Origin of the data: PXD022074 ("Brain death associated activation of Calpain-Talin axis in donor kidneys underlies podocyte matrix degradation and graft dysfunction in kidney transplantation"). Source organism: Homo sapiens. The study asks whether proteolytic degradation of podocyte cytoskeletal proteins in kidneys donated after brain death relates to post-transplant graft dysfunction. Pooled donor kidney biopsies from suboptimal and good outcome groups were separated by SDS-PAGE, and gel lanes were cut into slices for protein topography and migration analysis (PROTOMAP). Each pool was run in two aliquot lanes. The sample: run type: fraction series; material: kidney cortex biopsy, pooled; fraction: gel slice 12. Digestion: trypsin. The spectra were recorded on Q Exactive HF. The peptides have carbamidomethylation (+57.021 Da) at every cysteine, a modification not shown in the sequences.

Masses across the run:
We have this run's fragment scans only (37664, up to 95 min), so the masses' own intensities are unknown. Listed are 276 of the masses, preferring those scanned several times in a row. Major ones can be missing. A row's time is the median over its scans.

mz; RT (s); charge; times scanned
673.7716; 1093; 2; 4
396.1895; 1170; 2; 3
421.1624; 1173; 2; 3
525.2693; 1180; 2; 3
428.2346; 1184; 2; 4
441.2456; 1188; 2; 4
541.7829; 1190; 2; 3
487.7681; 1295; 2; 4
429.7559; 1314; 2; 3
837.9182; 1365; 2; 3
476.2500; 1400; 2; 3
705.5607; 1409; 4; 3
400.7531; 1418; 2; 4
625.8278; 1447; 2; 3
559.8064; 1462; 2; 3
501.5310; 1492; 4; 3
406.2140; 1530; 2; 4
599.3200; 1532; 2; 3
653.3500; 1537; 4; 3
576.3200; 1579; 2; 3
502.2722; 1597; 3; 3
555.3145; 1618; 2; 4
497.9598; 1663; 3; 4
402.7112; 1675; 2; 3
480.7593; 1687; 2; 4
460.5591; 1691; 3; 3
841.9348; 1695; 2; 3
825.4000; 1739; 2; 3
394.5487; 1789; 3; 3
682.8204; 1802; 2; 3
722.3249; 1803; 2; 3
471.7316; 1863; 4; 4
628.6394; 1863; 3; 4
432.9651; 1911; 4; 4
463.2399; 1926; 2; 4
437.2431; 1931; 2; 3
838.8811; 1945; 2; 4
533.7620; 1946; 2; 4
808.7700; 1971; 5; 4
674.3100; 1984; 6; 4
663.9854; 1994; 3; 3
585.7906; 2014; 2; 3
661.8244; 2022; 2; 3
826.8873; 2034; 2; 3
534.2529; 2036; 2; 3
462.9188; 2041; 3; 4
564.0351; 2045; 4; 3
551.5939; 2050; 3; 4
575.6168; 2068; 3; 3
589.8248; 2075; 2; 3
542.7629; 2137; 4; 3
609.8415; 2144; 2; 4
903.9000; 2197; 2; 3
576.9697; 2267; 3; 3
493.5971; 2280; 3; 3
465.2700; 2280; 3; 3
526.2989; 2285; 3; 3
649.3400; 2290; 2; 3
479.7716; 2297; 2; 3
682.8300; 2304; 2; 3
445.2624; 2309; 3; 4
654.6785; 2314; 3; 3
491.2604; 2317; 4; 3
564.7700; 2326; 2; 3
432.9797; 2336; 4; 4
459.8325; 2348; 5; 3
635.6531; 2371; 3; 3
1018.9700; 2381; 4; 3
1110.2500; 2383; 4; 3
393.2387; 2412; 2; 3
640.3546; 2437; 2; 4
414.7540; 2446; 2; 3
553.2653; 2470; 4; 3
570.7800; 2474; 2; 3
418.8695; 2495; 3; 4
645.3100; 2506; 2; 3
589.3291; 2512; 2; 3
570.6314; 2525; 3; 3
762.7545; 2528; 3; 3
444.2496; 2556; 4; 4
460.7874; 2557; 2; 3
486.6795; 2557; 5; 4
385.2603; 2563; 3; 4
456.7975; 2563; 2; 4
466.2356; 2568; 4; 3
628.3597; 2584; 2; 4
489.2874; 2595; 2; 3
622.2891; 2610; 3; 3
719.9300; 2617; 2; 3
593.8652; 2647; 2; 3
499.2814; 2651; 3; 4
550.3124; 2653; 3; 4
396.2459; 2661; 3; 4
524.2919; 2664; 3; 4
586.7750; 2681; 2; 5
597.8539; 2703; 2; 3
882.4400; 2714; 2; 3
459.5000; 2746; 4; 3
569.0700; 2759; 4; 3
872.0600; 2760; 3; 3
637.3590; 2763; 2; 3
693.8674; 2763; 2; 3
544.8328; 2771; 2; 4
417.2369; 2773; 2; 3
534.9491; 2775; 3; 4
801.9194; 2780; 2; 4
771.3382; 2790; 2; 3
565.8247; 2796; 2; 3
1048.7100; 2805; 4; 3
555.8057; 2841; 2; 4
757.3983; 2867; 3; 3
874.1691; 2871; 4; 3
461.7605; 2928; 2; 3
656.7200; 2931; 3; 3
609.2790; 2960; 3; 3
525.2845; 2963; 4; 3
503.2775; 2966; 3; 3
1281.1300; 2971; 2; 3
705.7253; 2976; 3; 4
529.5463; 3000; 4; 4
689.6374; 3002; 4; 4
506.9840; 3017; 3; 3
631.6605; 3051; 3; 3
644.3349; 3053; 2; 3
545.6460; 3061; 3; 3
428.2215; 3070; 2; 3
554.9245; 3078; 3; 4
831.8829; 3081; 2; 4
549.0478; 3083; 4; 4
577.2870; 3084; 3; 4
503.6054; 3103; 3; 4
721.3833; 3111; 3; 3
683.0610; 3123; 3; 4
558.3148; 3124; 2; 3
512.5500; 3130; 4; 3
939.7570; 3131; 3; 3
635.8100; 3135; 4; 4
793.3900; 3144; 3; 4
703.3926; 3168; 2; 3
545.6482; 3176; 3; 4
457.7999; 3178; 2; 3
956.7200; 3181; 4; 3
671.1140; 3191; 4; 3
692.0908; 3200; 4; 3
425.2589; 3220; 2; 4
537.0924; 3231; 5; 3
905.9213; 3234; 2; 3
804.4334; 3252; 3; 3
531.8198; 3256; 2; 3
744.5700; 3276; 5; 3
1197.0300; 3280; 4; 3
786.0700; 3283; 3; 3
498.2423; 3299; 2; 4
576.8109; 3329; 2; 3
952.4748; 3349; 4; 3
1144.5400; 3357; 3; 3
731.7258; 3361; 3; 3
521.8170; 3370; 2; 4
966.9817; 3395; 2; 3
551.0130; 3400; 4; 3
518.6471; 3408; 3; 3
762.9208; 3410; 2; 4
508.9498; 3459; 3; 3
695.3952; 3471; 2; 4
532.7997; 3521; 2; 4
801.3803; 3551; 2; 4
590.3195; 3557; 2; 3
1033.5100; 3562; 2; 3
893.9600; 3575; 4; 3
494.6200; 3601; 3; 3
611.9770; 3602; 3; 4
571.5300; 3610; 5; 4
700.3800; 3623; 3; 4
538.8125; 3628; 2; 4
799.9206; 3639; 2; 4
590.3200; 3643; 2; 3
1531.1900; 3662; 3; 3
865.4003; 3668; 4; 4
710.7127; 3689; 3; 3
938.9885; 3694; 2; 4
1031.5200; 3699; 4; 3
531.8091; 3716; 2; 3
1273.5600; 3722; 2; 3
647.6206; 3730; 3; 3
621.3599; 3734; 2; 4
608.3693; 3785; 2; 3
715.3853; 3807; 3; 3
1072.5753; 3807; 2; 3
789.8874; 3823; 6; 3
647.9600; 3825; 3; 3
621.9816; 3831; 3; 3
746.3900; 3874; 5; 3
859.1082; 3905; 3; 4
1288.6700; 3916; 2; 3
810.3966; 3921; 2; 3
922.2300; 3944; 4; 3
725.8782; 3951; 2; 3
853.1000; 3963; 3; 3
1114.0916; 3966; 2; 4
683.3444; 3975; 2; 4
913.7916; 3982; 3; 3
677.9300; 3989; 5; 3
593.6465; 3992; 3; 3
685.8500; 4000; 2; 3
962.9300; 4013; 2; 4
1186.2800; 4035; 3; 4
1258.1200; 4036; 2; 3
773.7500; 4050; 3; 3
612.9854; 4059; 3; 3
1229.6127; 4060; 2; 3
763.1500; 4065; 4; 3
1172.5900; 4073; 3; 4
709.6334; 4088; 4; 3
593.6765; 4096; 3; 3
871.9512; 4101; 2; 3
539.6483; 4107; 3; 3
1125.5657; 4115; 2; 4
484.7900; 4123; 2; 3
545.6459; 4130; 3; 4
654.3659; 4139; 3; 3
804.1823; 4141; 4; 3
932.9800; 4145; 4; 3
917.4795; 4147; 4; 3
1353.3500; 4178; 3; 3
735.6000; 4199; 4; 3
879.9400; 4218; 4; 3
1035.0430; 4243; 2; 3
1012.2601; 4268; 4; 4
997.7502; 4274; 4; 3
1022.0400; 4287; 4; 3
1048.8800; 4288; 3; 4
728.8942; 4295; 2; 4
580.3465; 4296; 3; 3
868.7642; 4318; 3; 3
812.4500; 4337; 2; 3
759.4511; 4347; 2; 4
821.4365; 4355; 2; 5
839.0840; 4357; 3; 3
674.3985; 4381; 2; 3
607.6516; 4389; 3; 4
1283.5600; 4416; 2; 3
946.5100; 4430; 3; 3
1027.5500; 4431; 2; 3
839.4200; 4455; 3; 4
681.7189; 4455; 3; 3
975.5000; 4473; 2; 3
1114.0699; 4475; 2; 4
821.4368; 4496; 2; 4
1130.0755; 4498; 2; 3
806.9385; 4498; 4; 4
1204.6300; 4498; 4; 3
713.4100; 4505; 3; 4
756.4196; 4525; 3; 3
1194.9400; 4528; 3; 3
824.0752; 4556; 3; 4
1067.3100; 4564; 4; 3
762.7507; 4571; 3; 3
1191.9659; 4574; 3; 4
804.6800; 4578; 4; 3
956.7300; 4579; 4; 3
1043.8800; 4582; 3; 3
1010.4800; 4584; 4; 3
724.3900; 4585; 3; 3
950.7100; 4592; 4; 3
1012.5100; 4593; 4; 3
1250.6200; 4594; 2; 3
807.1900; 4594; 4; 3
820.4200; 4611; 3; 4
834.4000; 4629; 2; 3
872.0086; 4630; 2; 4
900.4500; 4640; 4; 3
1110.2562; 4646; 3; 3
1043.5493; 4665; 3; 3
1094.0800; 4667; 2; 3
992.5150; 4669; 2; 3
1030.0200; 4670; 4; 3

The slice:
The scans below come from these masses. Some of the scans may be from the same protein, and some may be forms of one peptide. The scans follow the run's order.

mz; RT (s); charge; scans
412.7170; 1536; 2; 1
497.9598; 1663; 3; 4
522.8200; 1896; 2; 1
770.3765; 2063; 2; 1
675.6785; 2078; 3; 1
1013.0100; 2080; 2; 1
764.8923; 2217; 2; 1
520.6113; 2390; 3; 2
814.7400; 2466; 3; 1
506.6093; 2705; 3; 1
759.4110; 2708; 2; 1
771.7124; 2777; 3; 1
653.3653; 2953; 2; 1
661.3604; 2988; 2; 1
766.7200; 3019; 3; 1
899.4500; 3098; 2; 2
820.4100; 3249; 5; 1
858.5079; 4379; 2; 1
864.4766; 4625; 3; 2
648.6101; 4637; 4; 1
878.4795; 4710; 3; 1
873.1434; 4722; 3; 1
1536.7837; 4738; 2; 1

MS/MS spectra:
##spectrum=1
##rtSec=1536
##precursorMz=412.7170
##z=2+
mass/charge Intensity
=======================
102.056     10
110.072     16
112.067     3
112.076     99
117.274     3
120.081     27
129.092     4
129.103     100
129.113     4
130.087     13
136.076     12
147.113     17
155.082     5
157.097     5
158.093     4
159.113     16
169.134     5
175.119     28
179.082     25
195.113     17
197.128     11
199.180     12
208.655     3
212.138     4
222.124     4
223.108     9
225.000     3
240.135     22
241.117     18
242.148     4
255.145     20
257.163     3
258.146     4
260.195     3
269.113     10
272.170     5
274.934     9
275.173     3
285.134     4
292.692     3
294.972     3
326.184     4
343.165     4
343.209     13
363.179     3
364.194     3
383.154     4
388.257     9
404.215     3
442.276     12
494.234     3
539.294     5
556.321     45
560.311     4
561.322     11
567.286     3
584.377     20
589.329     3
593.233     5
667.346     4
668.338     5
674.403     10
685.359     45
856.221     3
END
Best hit: [Acetyl]-PENVAPR (0.99)
Annotated peaks: a1 at 112.076, y5 at 556.321, y6 at 685.359, y1 at 175.119, y2-NH3 at 255.145, a2 at 241.117, y3 at 343.209, y4 at 442.276, b2 at 269.113, imm(E) at 102.056, y6-NH3 at 668.338, y5-NH3 at 539.294, y2 at 272.170, y1-NH3 at 158.093, imm(R) at 129.113, y6-H2O at 667.346, b3 at 383.154, y3-NH3 at 326.184

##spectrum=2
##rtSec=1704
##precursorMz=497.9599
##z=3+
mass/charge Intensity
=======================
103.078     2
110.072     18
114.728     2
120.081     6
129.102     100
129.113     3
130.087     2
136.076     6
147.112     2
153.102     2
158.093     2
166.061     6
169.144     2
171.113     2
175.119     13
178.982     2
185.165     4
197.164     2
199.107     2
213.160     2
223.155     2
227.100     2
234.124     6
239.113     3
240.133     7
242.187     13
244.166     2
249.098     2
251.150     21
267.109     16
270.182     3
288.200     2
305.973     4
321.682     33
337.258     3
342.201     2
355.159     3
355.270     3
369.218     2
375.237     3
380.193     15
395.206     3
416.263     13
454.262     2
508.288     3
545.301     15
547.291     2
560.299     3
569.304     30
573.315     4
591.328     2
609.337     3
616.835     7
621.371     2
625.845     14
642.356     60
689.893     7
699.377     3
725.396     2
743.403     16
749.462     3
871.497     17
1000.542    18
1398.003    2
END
Best hit: LKLHEKTPEQLR (0.99)
Annotated peaks: y5 at 642.356, y5++ at 321.682, y9++ at 569.304, int(LH) at 251.150, imm(H) at 110.072, y8 at 1000.542, y7 at 871.497, y6 at 743.403, int(HE) at 267.109, y4 at 545.301, int(LHE) at 380.193, y10++ at 625.845, y1 at 175.119, y3 at 416.263, b2 at 242.187, y11++ at 689.893, y10-H2O++ at 616.835, y9-H2O++ at 560.299, b3 at 355.270, int(PEQ) at 355.159, imm(R) at 129.113, b6 at 749.462, int(KLHE) at 508.288, b6++ at 375.237, int(HEK) at 395.206, b3-H2O at 337.258, int(HE-CO) at 239.113, y6-H2O at 725.396, int(LH-CO) at 223.155, y1-NH3 at 158.093, int(HE-H2O) at 249.098, b5 at 621.371, int(TP-CO) at 171.113, y2 at 288.200, int(TP) at 199.107, int(PE) at 227.100

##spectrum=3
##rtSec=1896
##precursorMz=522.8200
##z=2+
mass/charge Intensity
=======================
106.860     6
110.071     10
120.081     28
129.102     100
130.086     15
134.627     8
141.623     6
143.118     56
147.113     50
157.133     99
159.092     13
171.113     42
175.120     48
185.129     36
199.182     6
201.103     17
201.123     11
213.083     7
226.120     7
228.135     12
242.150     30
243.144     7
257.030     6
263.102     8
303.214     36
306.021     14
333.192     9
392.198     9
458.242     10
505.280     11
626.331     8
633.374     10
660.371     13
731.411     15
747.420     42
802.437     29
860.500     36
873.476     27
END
Best hit: AIINKINMK (0.90)
Annotated peaks: y1-H2O at 129.102, a2 at 157.133, y1 at 147.113, y6 at 747.420, b2 at 185.129, y7 at 860.500, y1-NH3 at 130.086, y4 at 505.280, y5 at 633.374, y3 at 392.198

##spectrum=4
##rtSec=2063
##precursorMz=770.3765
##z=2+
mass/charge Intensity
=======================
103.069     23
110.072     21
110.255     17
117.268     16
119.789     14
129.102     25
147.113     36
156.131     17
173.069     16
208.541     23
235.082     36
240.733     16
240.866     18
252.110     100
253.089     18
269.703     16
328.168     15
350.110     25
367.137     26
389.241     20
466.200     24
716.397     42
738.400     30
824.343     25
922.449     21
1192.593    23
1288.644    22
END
Best hit: NHDVTEQPMVLEK (0.99)
Annotated peaks: b2 at 252.110, y6 at 716.397, b2-NH3 at 235.082, y1 at 147.113, b3 at 367.137, b3-NH3 at 350.110, b7 at 824.343, y1-H2O at 129.102, b4 at 466.200, y11 at 1288.644, imm(H) at 110.072, y3 at 389.241, int(PMV) at 328.168

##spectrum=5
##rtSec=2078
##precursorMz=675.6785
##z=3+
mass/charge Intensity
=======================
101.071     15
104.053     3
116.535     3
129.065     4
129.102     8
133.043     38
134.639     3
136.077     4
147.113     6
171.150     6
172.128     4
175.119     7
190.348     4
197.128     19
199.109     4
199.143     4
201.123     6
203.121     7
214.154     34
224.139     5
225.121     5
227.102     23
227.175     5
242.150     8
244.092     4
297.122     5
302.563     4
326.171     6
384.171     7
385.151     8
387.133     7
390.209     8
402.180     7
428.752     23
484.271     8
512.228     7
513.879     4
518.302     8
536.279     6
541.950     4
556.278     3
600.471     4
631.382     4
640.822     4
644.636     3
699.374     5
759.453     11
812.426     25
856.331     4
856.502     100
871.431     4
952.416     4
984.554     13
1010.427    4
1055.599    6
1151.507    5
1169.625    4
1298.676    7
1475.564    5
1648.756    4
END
Best hit: QICPEVENAQPGALKSQR (0.99)
Annotated peaks: y8 at 856.502, imm(C(cam)) at 133.043, a2 at 214.154, y15++ at 812.426, int(PE) at 227.102, y8++ at 428.752, a1 at 101.071, y9 at 984.554, y7 at 759.453, b2 at 242.150, b3-NH3 at 385.151, y3 at 390.209, y4 at 518.302, y9-NH3++ at 484.271, b3 at 402.180, y12 at 1298.676, y1 at 175.119, b3-H2O at 384.171, int(CPE) at 387.133, y10 at 1055.599, int(PEV) at 326.171, y13++ at 699.374, b10-H2O at 1151.507, b2-NH3 at 225.121, b2-H2O at 224.139, int(PE-CO) at 199.109, y5 at 631.382, int(EN) at 244.092, y11 at 1169.625, y15+++ at 541.950, int(GA) at 129.065, b8-H2O at 952.416

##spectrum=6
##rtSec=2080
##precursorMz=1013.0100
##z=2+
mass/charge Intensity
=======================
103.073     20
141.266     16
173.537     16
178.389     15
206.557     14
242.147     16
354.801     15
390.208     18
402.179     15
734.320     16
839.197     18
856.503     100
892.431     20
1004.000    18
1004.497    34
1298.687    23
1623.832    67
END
The same neutral mass as scan 5, in a different charge state and at about the same time. Recurring here: scan 5's b2, b3, y3, y8 and y12.
Best hit: QICPEVENAQPGALKSQR (0.90)
Annotated peaks: y8 at 856.503, y15 at 1623.832, prec-NH3++ at 1004.497, y12 at 1298.687, y16++ at 892.431, prec-H2O++ at 1004.000, y3 at 390.208, b2 at 242.147, b3 at 402.179

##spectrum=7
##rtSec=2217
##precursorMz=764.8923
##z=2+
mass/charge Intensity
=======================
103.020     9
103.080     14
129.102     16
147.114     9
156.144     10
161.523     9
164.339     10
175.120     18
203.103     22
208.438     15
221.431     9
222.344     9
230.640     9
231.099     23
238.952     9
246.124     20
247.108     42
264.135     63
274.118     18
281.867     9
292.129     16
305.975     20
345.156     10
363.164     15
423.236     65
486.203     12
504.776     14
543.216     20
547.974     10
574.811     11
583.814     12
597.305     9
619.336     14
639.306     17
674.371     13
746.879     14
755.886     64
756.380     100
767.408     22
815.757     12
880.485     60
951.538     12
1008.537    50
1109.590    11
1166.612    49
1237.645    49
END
Best hit: QYAGTGALKTDFTR (0.99)
Annotated peaks: prec-NH3++ at 756.380, y3 at 423.236, prec-H2O++ at 755.886, a2 at 264.135, y7 at 880.485, y9 at 1008.537, y12 at 1237.645, y11 at 1166.612, y6 at 767.408, y1 at 175.120, b2-H2O at 274.118, y5 at 639.306, b2 at 292.129, b3 at 363.164, y9++ at 504.776, y12++ at 619.336, y11++ at 583.814, y8 at 951.538, y10 at 1109.590, y11-H2O++ at 574.811, b3-H2O at 345.156

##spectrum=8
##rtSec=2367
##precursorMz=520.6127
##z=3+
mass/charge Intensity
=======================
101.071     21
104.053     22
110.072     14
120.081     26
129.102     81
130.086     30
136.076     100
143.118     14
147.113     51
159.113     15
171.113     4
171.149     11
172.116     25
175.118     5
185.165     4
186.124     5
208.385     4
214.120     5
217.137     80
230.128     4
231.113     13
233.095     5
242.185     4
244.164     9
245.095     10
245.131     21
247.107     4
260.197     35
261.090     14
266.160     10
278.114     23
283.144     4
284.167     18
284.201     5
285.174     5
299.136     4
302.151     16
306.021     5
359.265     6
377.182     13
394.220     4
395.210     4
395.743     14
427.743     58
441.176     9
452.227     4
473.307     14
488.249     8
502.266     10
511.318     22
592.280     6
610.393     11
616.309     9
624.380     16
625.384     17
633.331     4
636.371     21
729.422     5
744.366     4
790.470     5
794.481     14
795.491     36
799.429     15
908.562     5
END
Best hit: QFKTQQYYNVLK (0.99)
Annotated peaks: imm(Y) at 136.076, y1-H2O at 129.102, y1 at 147.113, y2 at 260.197, y1-NH3 at 130.086, imm(F) at 120.081, a1 at 101.071, y5 at 636.371, y6 at 799.429, y4 at 473.307, int(YNV) at 377.182, int(YYN) at 441.176, b5-NH3 at 616.309, b4-NH3 at 488.249, b9-H2O++ at 592.280, y3 at 359.265, b5 at 633.331, b6-NH3 at 744.366, y2-H2O at 242.185

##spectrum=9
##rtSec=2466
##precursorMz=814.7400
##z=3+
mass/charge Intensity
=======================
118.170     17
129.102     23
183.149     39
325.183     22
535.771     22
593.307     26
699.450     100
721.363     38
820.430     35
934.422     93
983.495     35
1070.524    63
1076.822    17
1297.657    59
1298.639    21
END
Best hit: EVDRM[Oxidation]VSTPIGGLSYVQGCTKK isolated at M+1 (0.90)
Annotated peaks: b8 at 934.422, y9 at 1070.524, y12 at 1297.657, y6 at 721.363, y7 at 820.430, y8 at 983.495, y5 at 593.307, y1-H2O at 129.102, y9++ at 535.771

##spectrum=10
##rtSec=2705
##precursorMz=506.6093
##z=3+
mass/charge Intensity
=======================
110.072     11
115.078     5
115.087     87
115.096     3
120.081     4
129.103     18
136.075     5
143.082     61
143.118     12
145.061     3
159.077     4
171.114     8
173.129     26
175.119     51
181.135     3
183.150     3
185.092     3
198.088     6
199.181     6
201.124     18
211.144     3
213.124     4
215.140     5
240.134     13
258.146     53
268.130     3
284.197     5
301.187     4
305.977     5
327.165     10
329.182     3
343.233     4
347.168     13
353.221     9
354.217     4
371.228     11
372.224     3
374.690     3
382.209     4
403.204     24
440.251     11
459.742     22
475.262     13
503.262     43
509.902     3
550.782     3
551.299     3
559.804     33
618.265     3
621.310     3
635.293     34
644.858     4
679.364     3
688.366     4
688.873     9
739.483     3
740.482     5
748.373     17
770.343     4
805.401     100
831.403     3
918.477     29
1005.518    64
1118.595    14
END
Best hit: AASGLLSIGLCKGDR (0.99)
Annotated peaks: y7 at 805.401, a2 at 115.087, y9 at 1005.518, b2 at 143.082, int(SGL) at 258.146, y1 at 175.119, y9++ at 503.262, y5 at 635.293, y10++ at 559.804, y8 at 918.477, int(LS-CO) at 173.129, y7++ at 403.204, y8++ at 459.742, int(LS) at 201.124, y6 at 748.373, y10 at 1118.595, y4 at 475.262, y3 at 347.168, int(SGL-H2O) at 240.134, int(GL-CO) at 143.118, int(SGLL) at 371.228, int(GL) at 171.114, int(GLL) at 284.197, y13++ at 688.366, y12++ at 644.858, int(AS) at 159.077, b5-H2O at 382.209, int(ASGL) at 329.182, y6++ at 374.690, y13-H2O++ at 679.364, int(SG) at 145.061, y5-NH3 at 618.265

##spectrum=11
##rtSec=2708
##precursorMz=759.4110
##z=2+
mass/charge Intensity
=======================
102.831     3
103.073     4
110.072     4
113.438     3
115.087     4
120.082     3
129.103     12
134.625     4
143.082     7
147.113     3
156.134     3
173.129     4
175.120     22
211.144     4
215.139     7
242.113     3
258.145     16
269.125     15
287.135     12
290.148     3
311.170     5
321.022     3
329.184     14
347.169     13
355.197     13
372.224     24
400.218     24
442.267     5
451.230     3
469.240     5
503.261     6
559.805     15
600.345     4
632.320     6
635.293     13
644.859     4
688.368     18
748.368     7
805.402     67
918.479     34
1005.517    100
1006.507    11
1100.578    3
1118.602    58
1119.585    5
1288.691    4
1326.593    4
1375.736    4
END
The same neutral mass as scan 10, in a different charge state and at about the same time. Shared peaks include scan 10's y7, y8, y9, y9++, y10, y10++, y12++ and y13++.
Best hit: AASGLLSIGLCKGDR (0.99)
Annotated peaks: y9 at 1005.517, y7 at 805.402, y10 at 1118.602, y8 at 918.479, a5 at 372.224, b5 at 400.218, y1 at 175.120, y13++ at 688.368, int(SGL) at 258.145, y10++ at 559.805, b4-H2O at 269.125, int(ASGL) at 329.184, y5 at 635.293, y3 at 347.169, b4 at 287.135, y6 at 748.368, b2 at 143.082, y9++ at 503.261, y12 at 1288.691, y13 at 1375.736, y12++ at 644.859, a2 at 115.087, b7 at 600.345, y10-H2O at 1100.578, y8-NH3++ at 451.230, y2 at 290.148

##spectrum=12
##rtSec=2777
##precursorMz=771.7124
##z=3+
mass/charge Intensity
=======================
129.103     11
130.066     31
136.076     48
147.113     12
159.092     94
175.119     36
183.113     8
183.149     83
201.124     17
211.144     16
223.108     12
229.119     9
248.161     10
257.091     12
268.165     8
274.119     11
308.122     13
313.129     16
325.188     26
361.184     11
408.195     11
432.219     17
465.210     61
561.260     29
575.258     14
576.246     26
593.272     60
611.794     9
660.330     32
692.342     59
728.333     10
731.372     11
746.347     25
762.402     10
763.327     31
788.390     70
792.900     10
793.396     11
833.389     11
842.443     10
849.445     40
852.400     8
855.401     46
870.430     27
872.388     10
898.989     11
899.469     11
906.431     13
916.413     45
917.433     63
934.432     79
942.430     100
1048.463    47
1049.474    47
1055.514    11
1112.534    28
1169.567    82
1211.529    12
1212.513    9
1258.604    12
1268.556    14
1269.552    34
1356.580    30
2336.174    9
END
Best hit: EVDRM[Oxidation]VSTPIGGLSYVQGCTK (0.99)
Annotated peaks: y8 at 942.430, int(PI-CO) at 183.149, y11 at 1169.567, b8 at 934.432, y4 at 465.210, y5 at 593.272, y6 at 692.342, imm(Y) at 136.076, y7 at 855.401, b8-H2O at 916.413, y10 at 1112.534, b8-CH4SO at 870.430, int(PIGG) at 325.188, y5-NH3 at 576.246, b6 at 746.347, a2 at 201.124, int(PI) at 211.144, y5-H2O at 575.258, a8 at 906.431, b12 at 1258.604, y1 at 147.113, y1-H2O at 129.103, b7 at 833.389, y3 at 408.195, y9 at 1055.514, y2 at 248.161, b6-H2O at 728.333, b2 at 229.119, int(PIG) at 268.165
Another precursor seems to contribute: WSGYMEGAVEAGER, charge 2, m/z 771.34; its peaks: y1 at 175.119, b2 at 274.119, y3 at 361.184, y4 at 432.219, y5 at 561.260, y6 at 660.330, y7 at 731.372, y8 at 788.390, y9 at 917.433, y11 at 1211.529, y12 at 1268.556

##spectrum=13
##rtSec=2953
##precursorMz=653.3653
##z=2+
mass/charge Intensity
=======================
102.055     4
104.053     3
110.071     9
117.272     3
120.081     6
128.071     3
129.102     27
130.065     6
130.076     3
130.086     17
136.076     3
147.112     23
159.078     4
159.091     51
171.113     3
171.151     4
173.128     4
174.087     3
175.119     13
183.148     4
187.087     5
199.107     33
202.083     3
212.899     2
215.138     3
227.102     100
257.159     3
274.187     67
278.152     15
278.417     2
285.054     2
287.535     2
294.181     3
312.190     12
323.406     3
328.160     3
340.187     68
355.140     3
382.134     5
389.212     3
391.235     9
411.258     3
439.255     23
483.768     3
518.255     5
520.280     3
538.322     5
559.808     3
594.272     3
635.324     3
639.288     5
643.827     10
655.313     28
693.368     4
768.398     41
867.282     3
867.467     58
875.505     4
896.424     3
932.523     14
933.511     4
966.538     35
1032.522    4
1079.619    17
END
Best hit: [Delta:H(2)C(2)]-EALVVLHEDVR (0.90)
Annotated peaks: b2 at 227.102, b3 at 340.187, y2 at 274.187, y7 at 867.467, y6 at 768.398, y8 at 966.538, a2 at 199.107, y5 at 655.313, b4 at 439.255, y9 at 1079.619, y1 at 175.119, a3 at 312.190, imm(H) at 110.071, int(HED) at 382.134, y4 at 518.255, b5 at 538.322, imm(E) at 102.055, a4 at 411.258, a1 at 128.071, y3 at 389.212, y5++ at 328.160, y2-NH3 at 257.159, y8++ at 483.768

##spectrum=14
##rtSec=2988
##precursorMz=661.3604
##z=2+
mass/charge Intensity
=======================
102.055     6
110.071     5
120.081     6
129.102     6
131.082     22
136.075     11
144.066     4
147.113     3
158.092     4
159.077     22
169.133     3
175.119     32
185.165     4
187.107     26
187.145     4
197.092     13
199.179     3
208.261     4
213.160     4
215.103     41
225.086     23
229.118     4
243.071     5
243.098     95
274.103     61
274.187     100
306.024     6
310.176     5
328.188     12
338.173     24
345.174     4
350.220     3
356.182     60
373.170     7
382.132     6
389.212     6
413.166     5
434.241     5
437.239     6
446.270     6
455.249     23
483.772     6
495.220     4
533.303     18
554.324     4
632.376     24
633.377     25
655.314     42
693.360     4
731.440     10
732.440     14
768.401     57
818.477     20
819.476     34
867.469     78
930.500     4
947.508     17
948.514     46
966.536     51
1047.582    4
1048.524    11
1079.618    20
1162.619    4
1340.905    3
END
Best hit: [Acetyl]-EALVVLHEDVR (0.25)
Annotated peaks: y2 at 274.187, b2 at 243.098, y7 at 867.469, b3 at 356.182, y6 at 768.401, y8 at 966.536, y5 at 655.314, a2 at 215.103, y1 at 175.119, b3-H2O at 338.173, b2-H2O at 225.086, b4 at 455.249, y9 at 1079.618, a3 at 328.188, b9 at 1048.524, int(HED) at 382.132, b4-H2O at 437.239, imm(E) at 102.055, y3 at 389.212, y8++ at 483.772, y7++ at 434.241, imm(H) at 110.071, int(LHED) at 495.220, int(LV-CO) at 185.165, a1 at 144.066, y1-NH3 at 158.092, int(LV) at 213.160, int(VLH) at 350.220

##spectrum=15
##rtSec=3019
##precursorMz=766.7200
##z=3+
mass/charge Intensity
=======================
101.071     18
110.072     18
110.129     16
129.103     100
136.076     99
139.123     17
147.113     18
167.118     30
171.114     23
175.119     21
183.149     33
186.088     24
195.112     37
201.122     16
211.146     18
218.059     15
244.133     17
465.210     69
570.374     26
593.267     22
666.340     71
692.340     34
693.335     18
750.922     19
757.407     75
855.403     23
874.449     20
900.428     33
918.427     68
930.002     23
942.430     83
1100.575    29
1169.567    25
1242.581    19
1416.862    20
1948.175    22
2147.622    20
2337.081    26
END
Best hit: EVDRMVSTPIGGLSYVQGCTK isolated at M+1 (0.90)
Annotated peaks: y1-H2O at 129.103, imm(Y) at 136.076, y8 at 942.430, y4 at 465.210, b8 at 918.427, y6 at 692.340, b8-H2O at 900.428, y11 at 1169.567, y7 at 855.403, y5 at 593.267, imm(Q) at 101.071, y1 at 147.113, a2 at 201.122

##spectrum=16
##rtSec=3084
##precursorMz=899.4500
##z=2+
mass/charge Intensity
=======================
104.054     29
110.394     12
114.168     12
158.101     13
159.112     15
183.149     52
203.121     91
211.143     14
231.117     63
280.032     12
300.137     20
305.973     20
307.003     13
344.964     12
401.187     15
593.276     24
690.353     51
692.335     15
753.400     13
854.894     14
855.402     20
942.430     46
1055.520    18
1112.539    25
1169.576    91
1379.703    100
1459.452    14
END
Compared with scan 12, the neutral mass is about 515.23 Da lighter. Shared peaks include that scan's y5, y6, y7, y8, y9, y10 and y11. Moved by the same mass: scan 12's b6 to 231.117 (b2 here).
Best hit: MVSTPIGGLSYVQGCTK (0.99)
Annotated peaks: y13 at 1379.703, y11 at 1169.576, a2 at 203.121, b2 at 231.117, int(PI-CO) at 183.149, y13++ at 690.353, y8 at 942.430, imm(M) at 104.054, y10 at 1112.539, y5 at 593.276, b3-H2O at 300.137, y7 at 855.402, y9 at 1055.520, b4-H2O at 401.187, y6 at 692.335, int(PI) at 211.143

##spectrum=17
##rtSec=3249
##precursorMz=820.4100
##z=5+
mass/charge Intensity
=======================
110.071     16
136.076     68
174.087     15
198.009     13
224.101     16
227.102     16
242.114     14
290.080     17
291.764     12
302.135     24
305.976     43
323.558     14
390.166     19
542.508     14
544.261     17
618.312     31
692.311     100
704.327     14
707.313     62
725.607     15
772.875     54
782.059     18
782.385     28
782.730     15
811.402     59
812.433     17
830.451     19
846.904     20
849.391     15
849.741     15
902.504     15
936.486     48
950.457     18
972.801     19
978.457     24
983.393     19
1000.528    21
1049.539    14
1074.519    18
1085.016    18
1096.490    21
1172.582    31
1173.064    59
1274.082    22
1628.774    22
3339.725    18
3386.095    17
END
Best hit: INM[Oxidation]KDLVVAYGTTENSPVTFAHFPEDTVEQKAESVGR isolated at M+2 (0.55); or INM[Oxidation]KDLVVAYGTTEN[Deamidated]SPVTFAHFPEDTVEQKAESVGR isolated at M+1 (0.05)
The extra dalton could be deamidation or an isotope peak.
Annotated peaks (top candidate): imm(Y) at 136.076, y14++ at 772.875, y6 at 618.312, y21++ at 1172.582, y27+++ at 978.457, b7 at 830.451, y17++ at 950.457, y21+++ at 782.059, y19++ at 1074.519, b7-H2O at 812.433, imm(H) at 110.071

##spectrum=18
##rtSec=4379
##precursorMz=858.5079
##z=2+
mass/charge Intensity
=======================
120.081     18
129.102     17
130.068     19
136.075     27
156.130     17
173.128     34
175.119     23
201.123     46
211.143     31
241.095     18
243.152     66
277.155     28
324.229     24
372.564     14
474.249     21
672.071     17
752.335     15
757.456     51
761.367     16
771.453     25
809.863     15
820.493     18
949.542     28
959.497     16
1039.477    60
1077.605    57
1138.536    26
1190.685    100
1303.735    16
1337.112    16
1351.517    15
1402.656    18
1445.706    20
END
Best hit: TTPLILQEVASFLKR (0.90)
Annotated peaks: y10 at 1190.685, y9 at 1077.605, y13++ at 757.456, y8 at 949.542, b14++ at 771.453, int(PLI) at 324.229, y1 at 175.119, imm(F) at 120.081, y7 at 820.493

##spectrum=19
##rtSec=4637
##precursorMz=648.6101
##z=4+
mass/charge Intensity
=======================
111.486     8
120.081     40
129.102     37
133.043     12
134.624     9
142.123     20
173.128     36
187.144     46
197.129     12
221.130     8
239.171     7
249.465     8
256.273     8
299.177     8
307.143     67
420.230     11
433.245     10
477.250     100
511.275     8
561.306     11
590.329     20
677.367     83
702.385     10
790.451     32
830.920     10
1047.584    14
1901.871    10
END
Best hit: LTFAQLKEEVDKAASGLLSIGLCK (0.90)
Annotated peaks: y4 at 477.250, y6 at 677.367, y2 at 307.143, a2 at 187.144, imm(F) at 120.081, y1-H2O at 129.102, y7 at 790.451, y5 at 590.329, y10 at 1047.584, imm(C(cam)) at 133.043, b2-H2O at 197.129, b5 at 561.306, y3 at 420.230, b4 at 433.245

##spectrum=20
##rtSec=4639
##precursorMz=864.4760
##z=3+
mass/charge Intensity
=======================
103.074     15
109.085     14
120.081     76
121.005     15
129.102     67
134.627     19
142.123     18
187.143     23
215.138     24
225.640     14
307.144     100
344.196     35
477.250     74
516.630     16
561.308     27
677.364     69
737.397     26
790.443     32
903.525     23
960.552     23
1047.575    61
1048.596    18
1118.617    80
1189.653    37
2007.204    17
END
The same neutral mass as scan 19, in a different charge state and at about the same time. The peaks in common include scan 19's b5, y2, y4, y6, y7 and y10.
Best hit: LTFAQLKEEVDKAASGLLSIGLCK (0.90)
Annotated peaks: y2 at 307.144, y11 at 1118.617, imm(F) at 120.081, y4 at 477.250, y6 at 677.364, y1-H2O at 129.102, y10 at 1047.575, y12 at 1189.653, b3-H2O at 344.196, y7 at 790.443, b5 at 561.308, b13++ at 737.397, b2 at 215.138, a2 at 187.143, y9 at 960.552, y8 at 903.525

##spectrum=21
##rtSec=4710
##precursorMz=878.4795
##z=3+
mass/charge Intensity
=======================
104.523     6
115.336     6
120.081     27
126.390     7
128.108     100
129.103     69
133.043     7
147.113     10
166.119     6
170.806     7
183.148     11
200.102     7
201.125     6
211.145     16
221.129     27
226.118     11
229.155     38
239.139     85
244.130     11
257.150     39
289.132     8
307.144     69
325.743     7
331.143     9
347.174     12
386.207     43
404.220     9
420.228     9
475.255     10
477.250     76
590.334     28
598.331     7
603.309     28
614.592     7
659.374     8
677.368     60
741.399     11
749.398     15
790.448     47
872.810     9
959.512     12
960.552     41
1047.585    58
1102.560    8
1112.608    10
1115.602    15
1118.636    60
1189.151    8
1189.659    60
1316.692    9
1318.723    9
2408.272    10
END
Against scan 19, the neutral mass is about 42.01 Da heavier. The peaks in common include that scan's y2, y3, y4, y5, y6, y7 and y10. Moved by the same mass: scan 19's b4 to 475.255, b5 to 603.309.
Best hit: [Acetyl]-LTFAQLKEEVDKAASGLLSIGLCK (0.85)
Annotated peaks: a1 at 128.108, b2-H2O at 239.139, y4 at 477.250, y1-H2O at 129.103, y2 at 307.144, y6 at 677.368, y11 at 1118.636, y12 at 1189.659, y10 at 1047.585, y7 at 790.448, b3-H2O at 386.207, y9 at 960.552, b2 at 257.150, a2 at 229.155, b5 at 603.309, y5 at 590.334, imm(F) at 120.081, b13-H2O++ at 749.398, y21++ at 1115.602, int(FAQ) at 347.174, y18++ at 959.512, int(DK) at 244.130, b4 at 475.255, y1 at 147.113, prec-NH3+++ at 872.810, b11 at 1316.692, int(GLC) at 331.143, b3 at 404.220, y3 at 420.228, b9 at 1102.560, y22++ at 1189.151, y13++ at 659.374, y2-H2O at 289.132, imm(C(cam)) at 133.043, int(AQ) at 200.102, int(LS) at 201.125

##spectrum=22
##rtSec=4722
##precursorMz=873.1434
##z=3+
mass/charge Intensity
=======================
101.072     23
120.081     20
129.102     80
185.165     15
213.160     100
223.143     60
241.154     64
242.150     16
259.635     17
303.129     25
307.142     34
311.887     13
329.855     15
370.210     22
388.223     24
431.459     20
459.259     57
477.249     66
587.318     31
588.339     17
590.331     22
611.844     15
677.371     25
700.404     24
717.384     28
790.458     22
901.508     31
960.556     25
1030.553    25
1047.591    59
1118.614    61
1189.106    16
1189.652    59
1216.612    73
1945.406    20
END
Against scan 19, the neutral mass is about 26.00 Da heavier. The peaks in common include scan 19's y2, y4, y5, y6, y7 and y10.
Best hit: [Delta:H(2)C(2)]-LTFAQLKEEVDKAASGLLSIGLCK (0.90)
Annotated peaks: a2 at 213.160, y1-H2O at 129.102, y4 at 477.249, b2 at 241.154, y11 at 1118.614, b2-H2O at 223.143, y12 at 1189.652, y10 at 1047.591, b4 at 459.259, y2 at 307.142, b5 at 587.318, y9 at 960.556, y6 at 677.371, y10-NH3 at 1030.553, b3 at 388.223, b6 at 700.404, imm(Q) at 101.072, b3-H2O at 370.210, y5 at 590.331, y7 at 790.458, imm(F) at 120.081, int(QL) at 242.150

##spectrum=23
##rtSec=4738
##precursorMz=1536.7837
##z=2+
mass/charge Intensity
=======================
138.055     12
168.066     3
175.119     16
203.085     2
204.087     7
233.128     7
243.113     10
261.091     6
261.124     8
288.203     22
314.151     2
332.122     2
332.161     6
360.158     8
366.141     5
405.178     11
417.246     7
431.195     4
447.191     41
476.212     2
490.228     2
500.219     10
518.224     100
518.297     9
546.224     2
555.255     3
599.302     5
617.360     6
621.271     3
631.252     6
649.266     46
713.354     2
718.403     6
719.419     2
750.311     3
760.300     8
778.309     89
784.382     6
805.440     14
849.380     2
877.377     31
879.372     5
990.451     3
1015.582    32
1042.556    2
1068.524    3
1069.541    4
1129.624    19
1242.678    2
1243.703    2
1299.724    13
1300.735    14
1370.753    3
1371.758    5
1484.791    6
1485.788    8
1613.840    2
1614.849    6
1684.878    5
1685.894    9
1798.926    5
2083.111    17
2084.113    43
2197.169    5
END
Best hit: [Acetyl]-AFADAMEVIPSTLAENAGLNPISTVTELR (0.90)
Annotated peaks: b5 at 518.224, b7 at 778.309, b6 at 649.266, y20 M+1 at 2084.113, b4 at 447.191, y9 at 1015.582, b8 at 877.377, y2 at 288.203, y10 at 1129.624, y20 at 2083.111, y1 at 175.119, y12 M+1 at 1300.735, y7 at 805.440, y12 at 1299.724, int(FADA) at 405.178, b5-H2O at 500.219, b2-H2O at 243.113, y16 M+1 at 1685.894, y4 at 518.297, b2 at 261.124, b7-H2O at 760.300, y14 M+1 at 1485.788, int(MEV) at 360.158, a2 at 233.128, y3 at 417.246, int(ME) at 261.091, y6 at 718.403, b6-H2O at 631.252, y5 at 617.360, b3 at 332.161, y14 at 1484.791, int(PSTLAE) at 599.302, y16 at 1684.878, int(AMEV) at 431.195, y13 at 1370.753, a6 at 621.271, a7 at 750.311, b9 at 990.451, y15 at 1613.840, a5 at 490.228, int(AM) at 203.085, a8 at 849.380, b3-H2O at 314.151

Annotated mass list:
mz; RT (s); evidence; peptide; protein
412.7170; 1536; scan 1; [Acetyl]-PENVAPR; CCT4
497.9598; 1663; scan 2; LKLHEKTPEQLR; ACSF2
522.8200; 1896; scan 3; AIINKINMK; ACSF2
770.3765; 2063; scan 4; NHDVTEQPMVLEK; ARSD
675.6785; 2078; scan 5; QICPEVENAQPGALKSQR; ACSF2
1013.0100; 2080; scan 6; QICPEVENAQPGALKSQR; ACSF2
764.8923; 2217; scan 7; QYAGTGALKTDFTR; SACM1L
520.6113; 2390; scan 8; QFKTQQYYNVLK; ACSF2
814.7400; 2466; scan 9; EVDRM[Oxidation]VSTPIGGLSYVQGCTKK isolated at M+1; ACSF2
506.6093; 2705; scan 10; AASGLLSIGLCKGDR; ACSF2
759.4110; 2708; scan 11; AASGLLSIGLCKGDR; ACSF2
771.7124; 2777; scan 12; EVDRM[Oxidation]VSTPIGGLSYVQGCTK; ACSF2
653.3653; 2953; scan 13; [Delta:H(2)C(2)]-EALVVLHEDVR; ACSF2
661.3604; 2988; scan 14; [Acetyl]-EALVVLHEDVR (only a guess); ACSF2, if the peptide is right
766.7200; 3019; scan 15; EVDRMVSTPIGGLSYVQGCTK isolated at M+1; ACSF2
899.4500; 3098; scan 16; MVSTPIGGLSYVQGCTK; ACSF2
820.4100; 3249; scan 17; INM[Oxidation]KDLVVAYGTTENSPVTFAHFPEDTVEQKAESVGR isolated at M+2 (uncertain); ACSF2, if the peptide is right
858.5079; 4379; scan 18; TTPLILQEVASFLKR; ARSL
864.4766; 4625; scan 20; LTFAQLKEEVDKAASGLLSIGLCK; ACSF2
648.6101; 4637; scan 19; LTFAQLKEEVDKAASGLLSIGLCK; ACSF2
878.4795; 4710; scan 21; [Acetyl]-LTFAQLKEEVDKAASGLLSIGLCK; ACSF2
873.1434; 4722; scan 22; [Delta:H(2)C(2)]-LTFAQLKEEVDKAASGLLSIGLCK; ACSF2
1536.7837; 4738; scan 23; [Acetyl]-AFADAMEVIPSTLAENAGLNPISTVTELR; CCT4

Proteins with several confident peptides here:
- Scans 1 and 23: 2 peptides of T-complex protein 1 subunit delta (CCT4, P50991). These scans cover residues 2-8 and 453-481 of its 539 residues.
- Scans 2, 3, 5, 6, 8, 9, 10, 11, 12, 13, 15, 16, 19, 20, 21 and 22: 10 peptides of Medium-chain acyl-CoA ligase ACSF2, mitochondrial (ACSF2, Q96CM8). These scans cover residues 46-67, 89-126, 180-209, 291-302 and 394-402 of its 615 residues. Scans 14 and 17 may belong here too.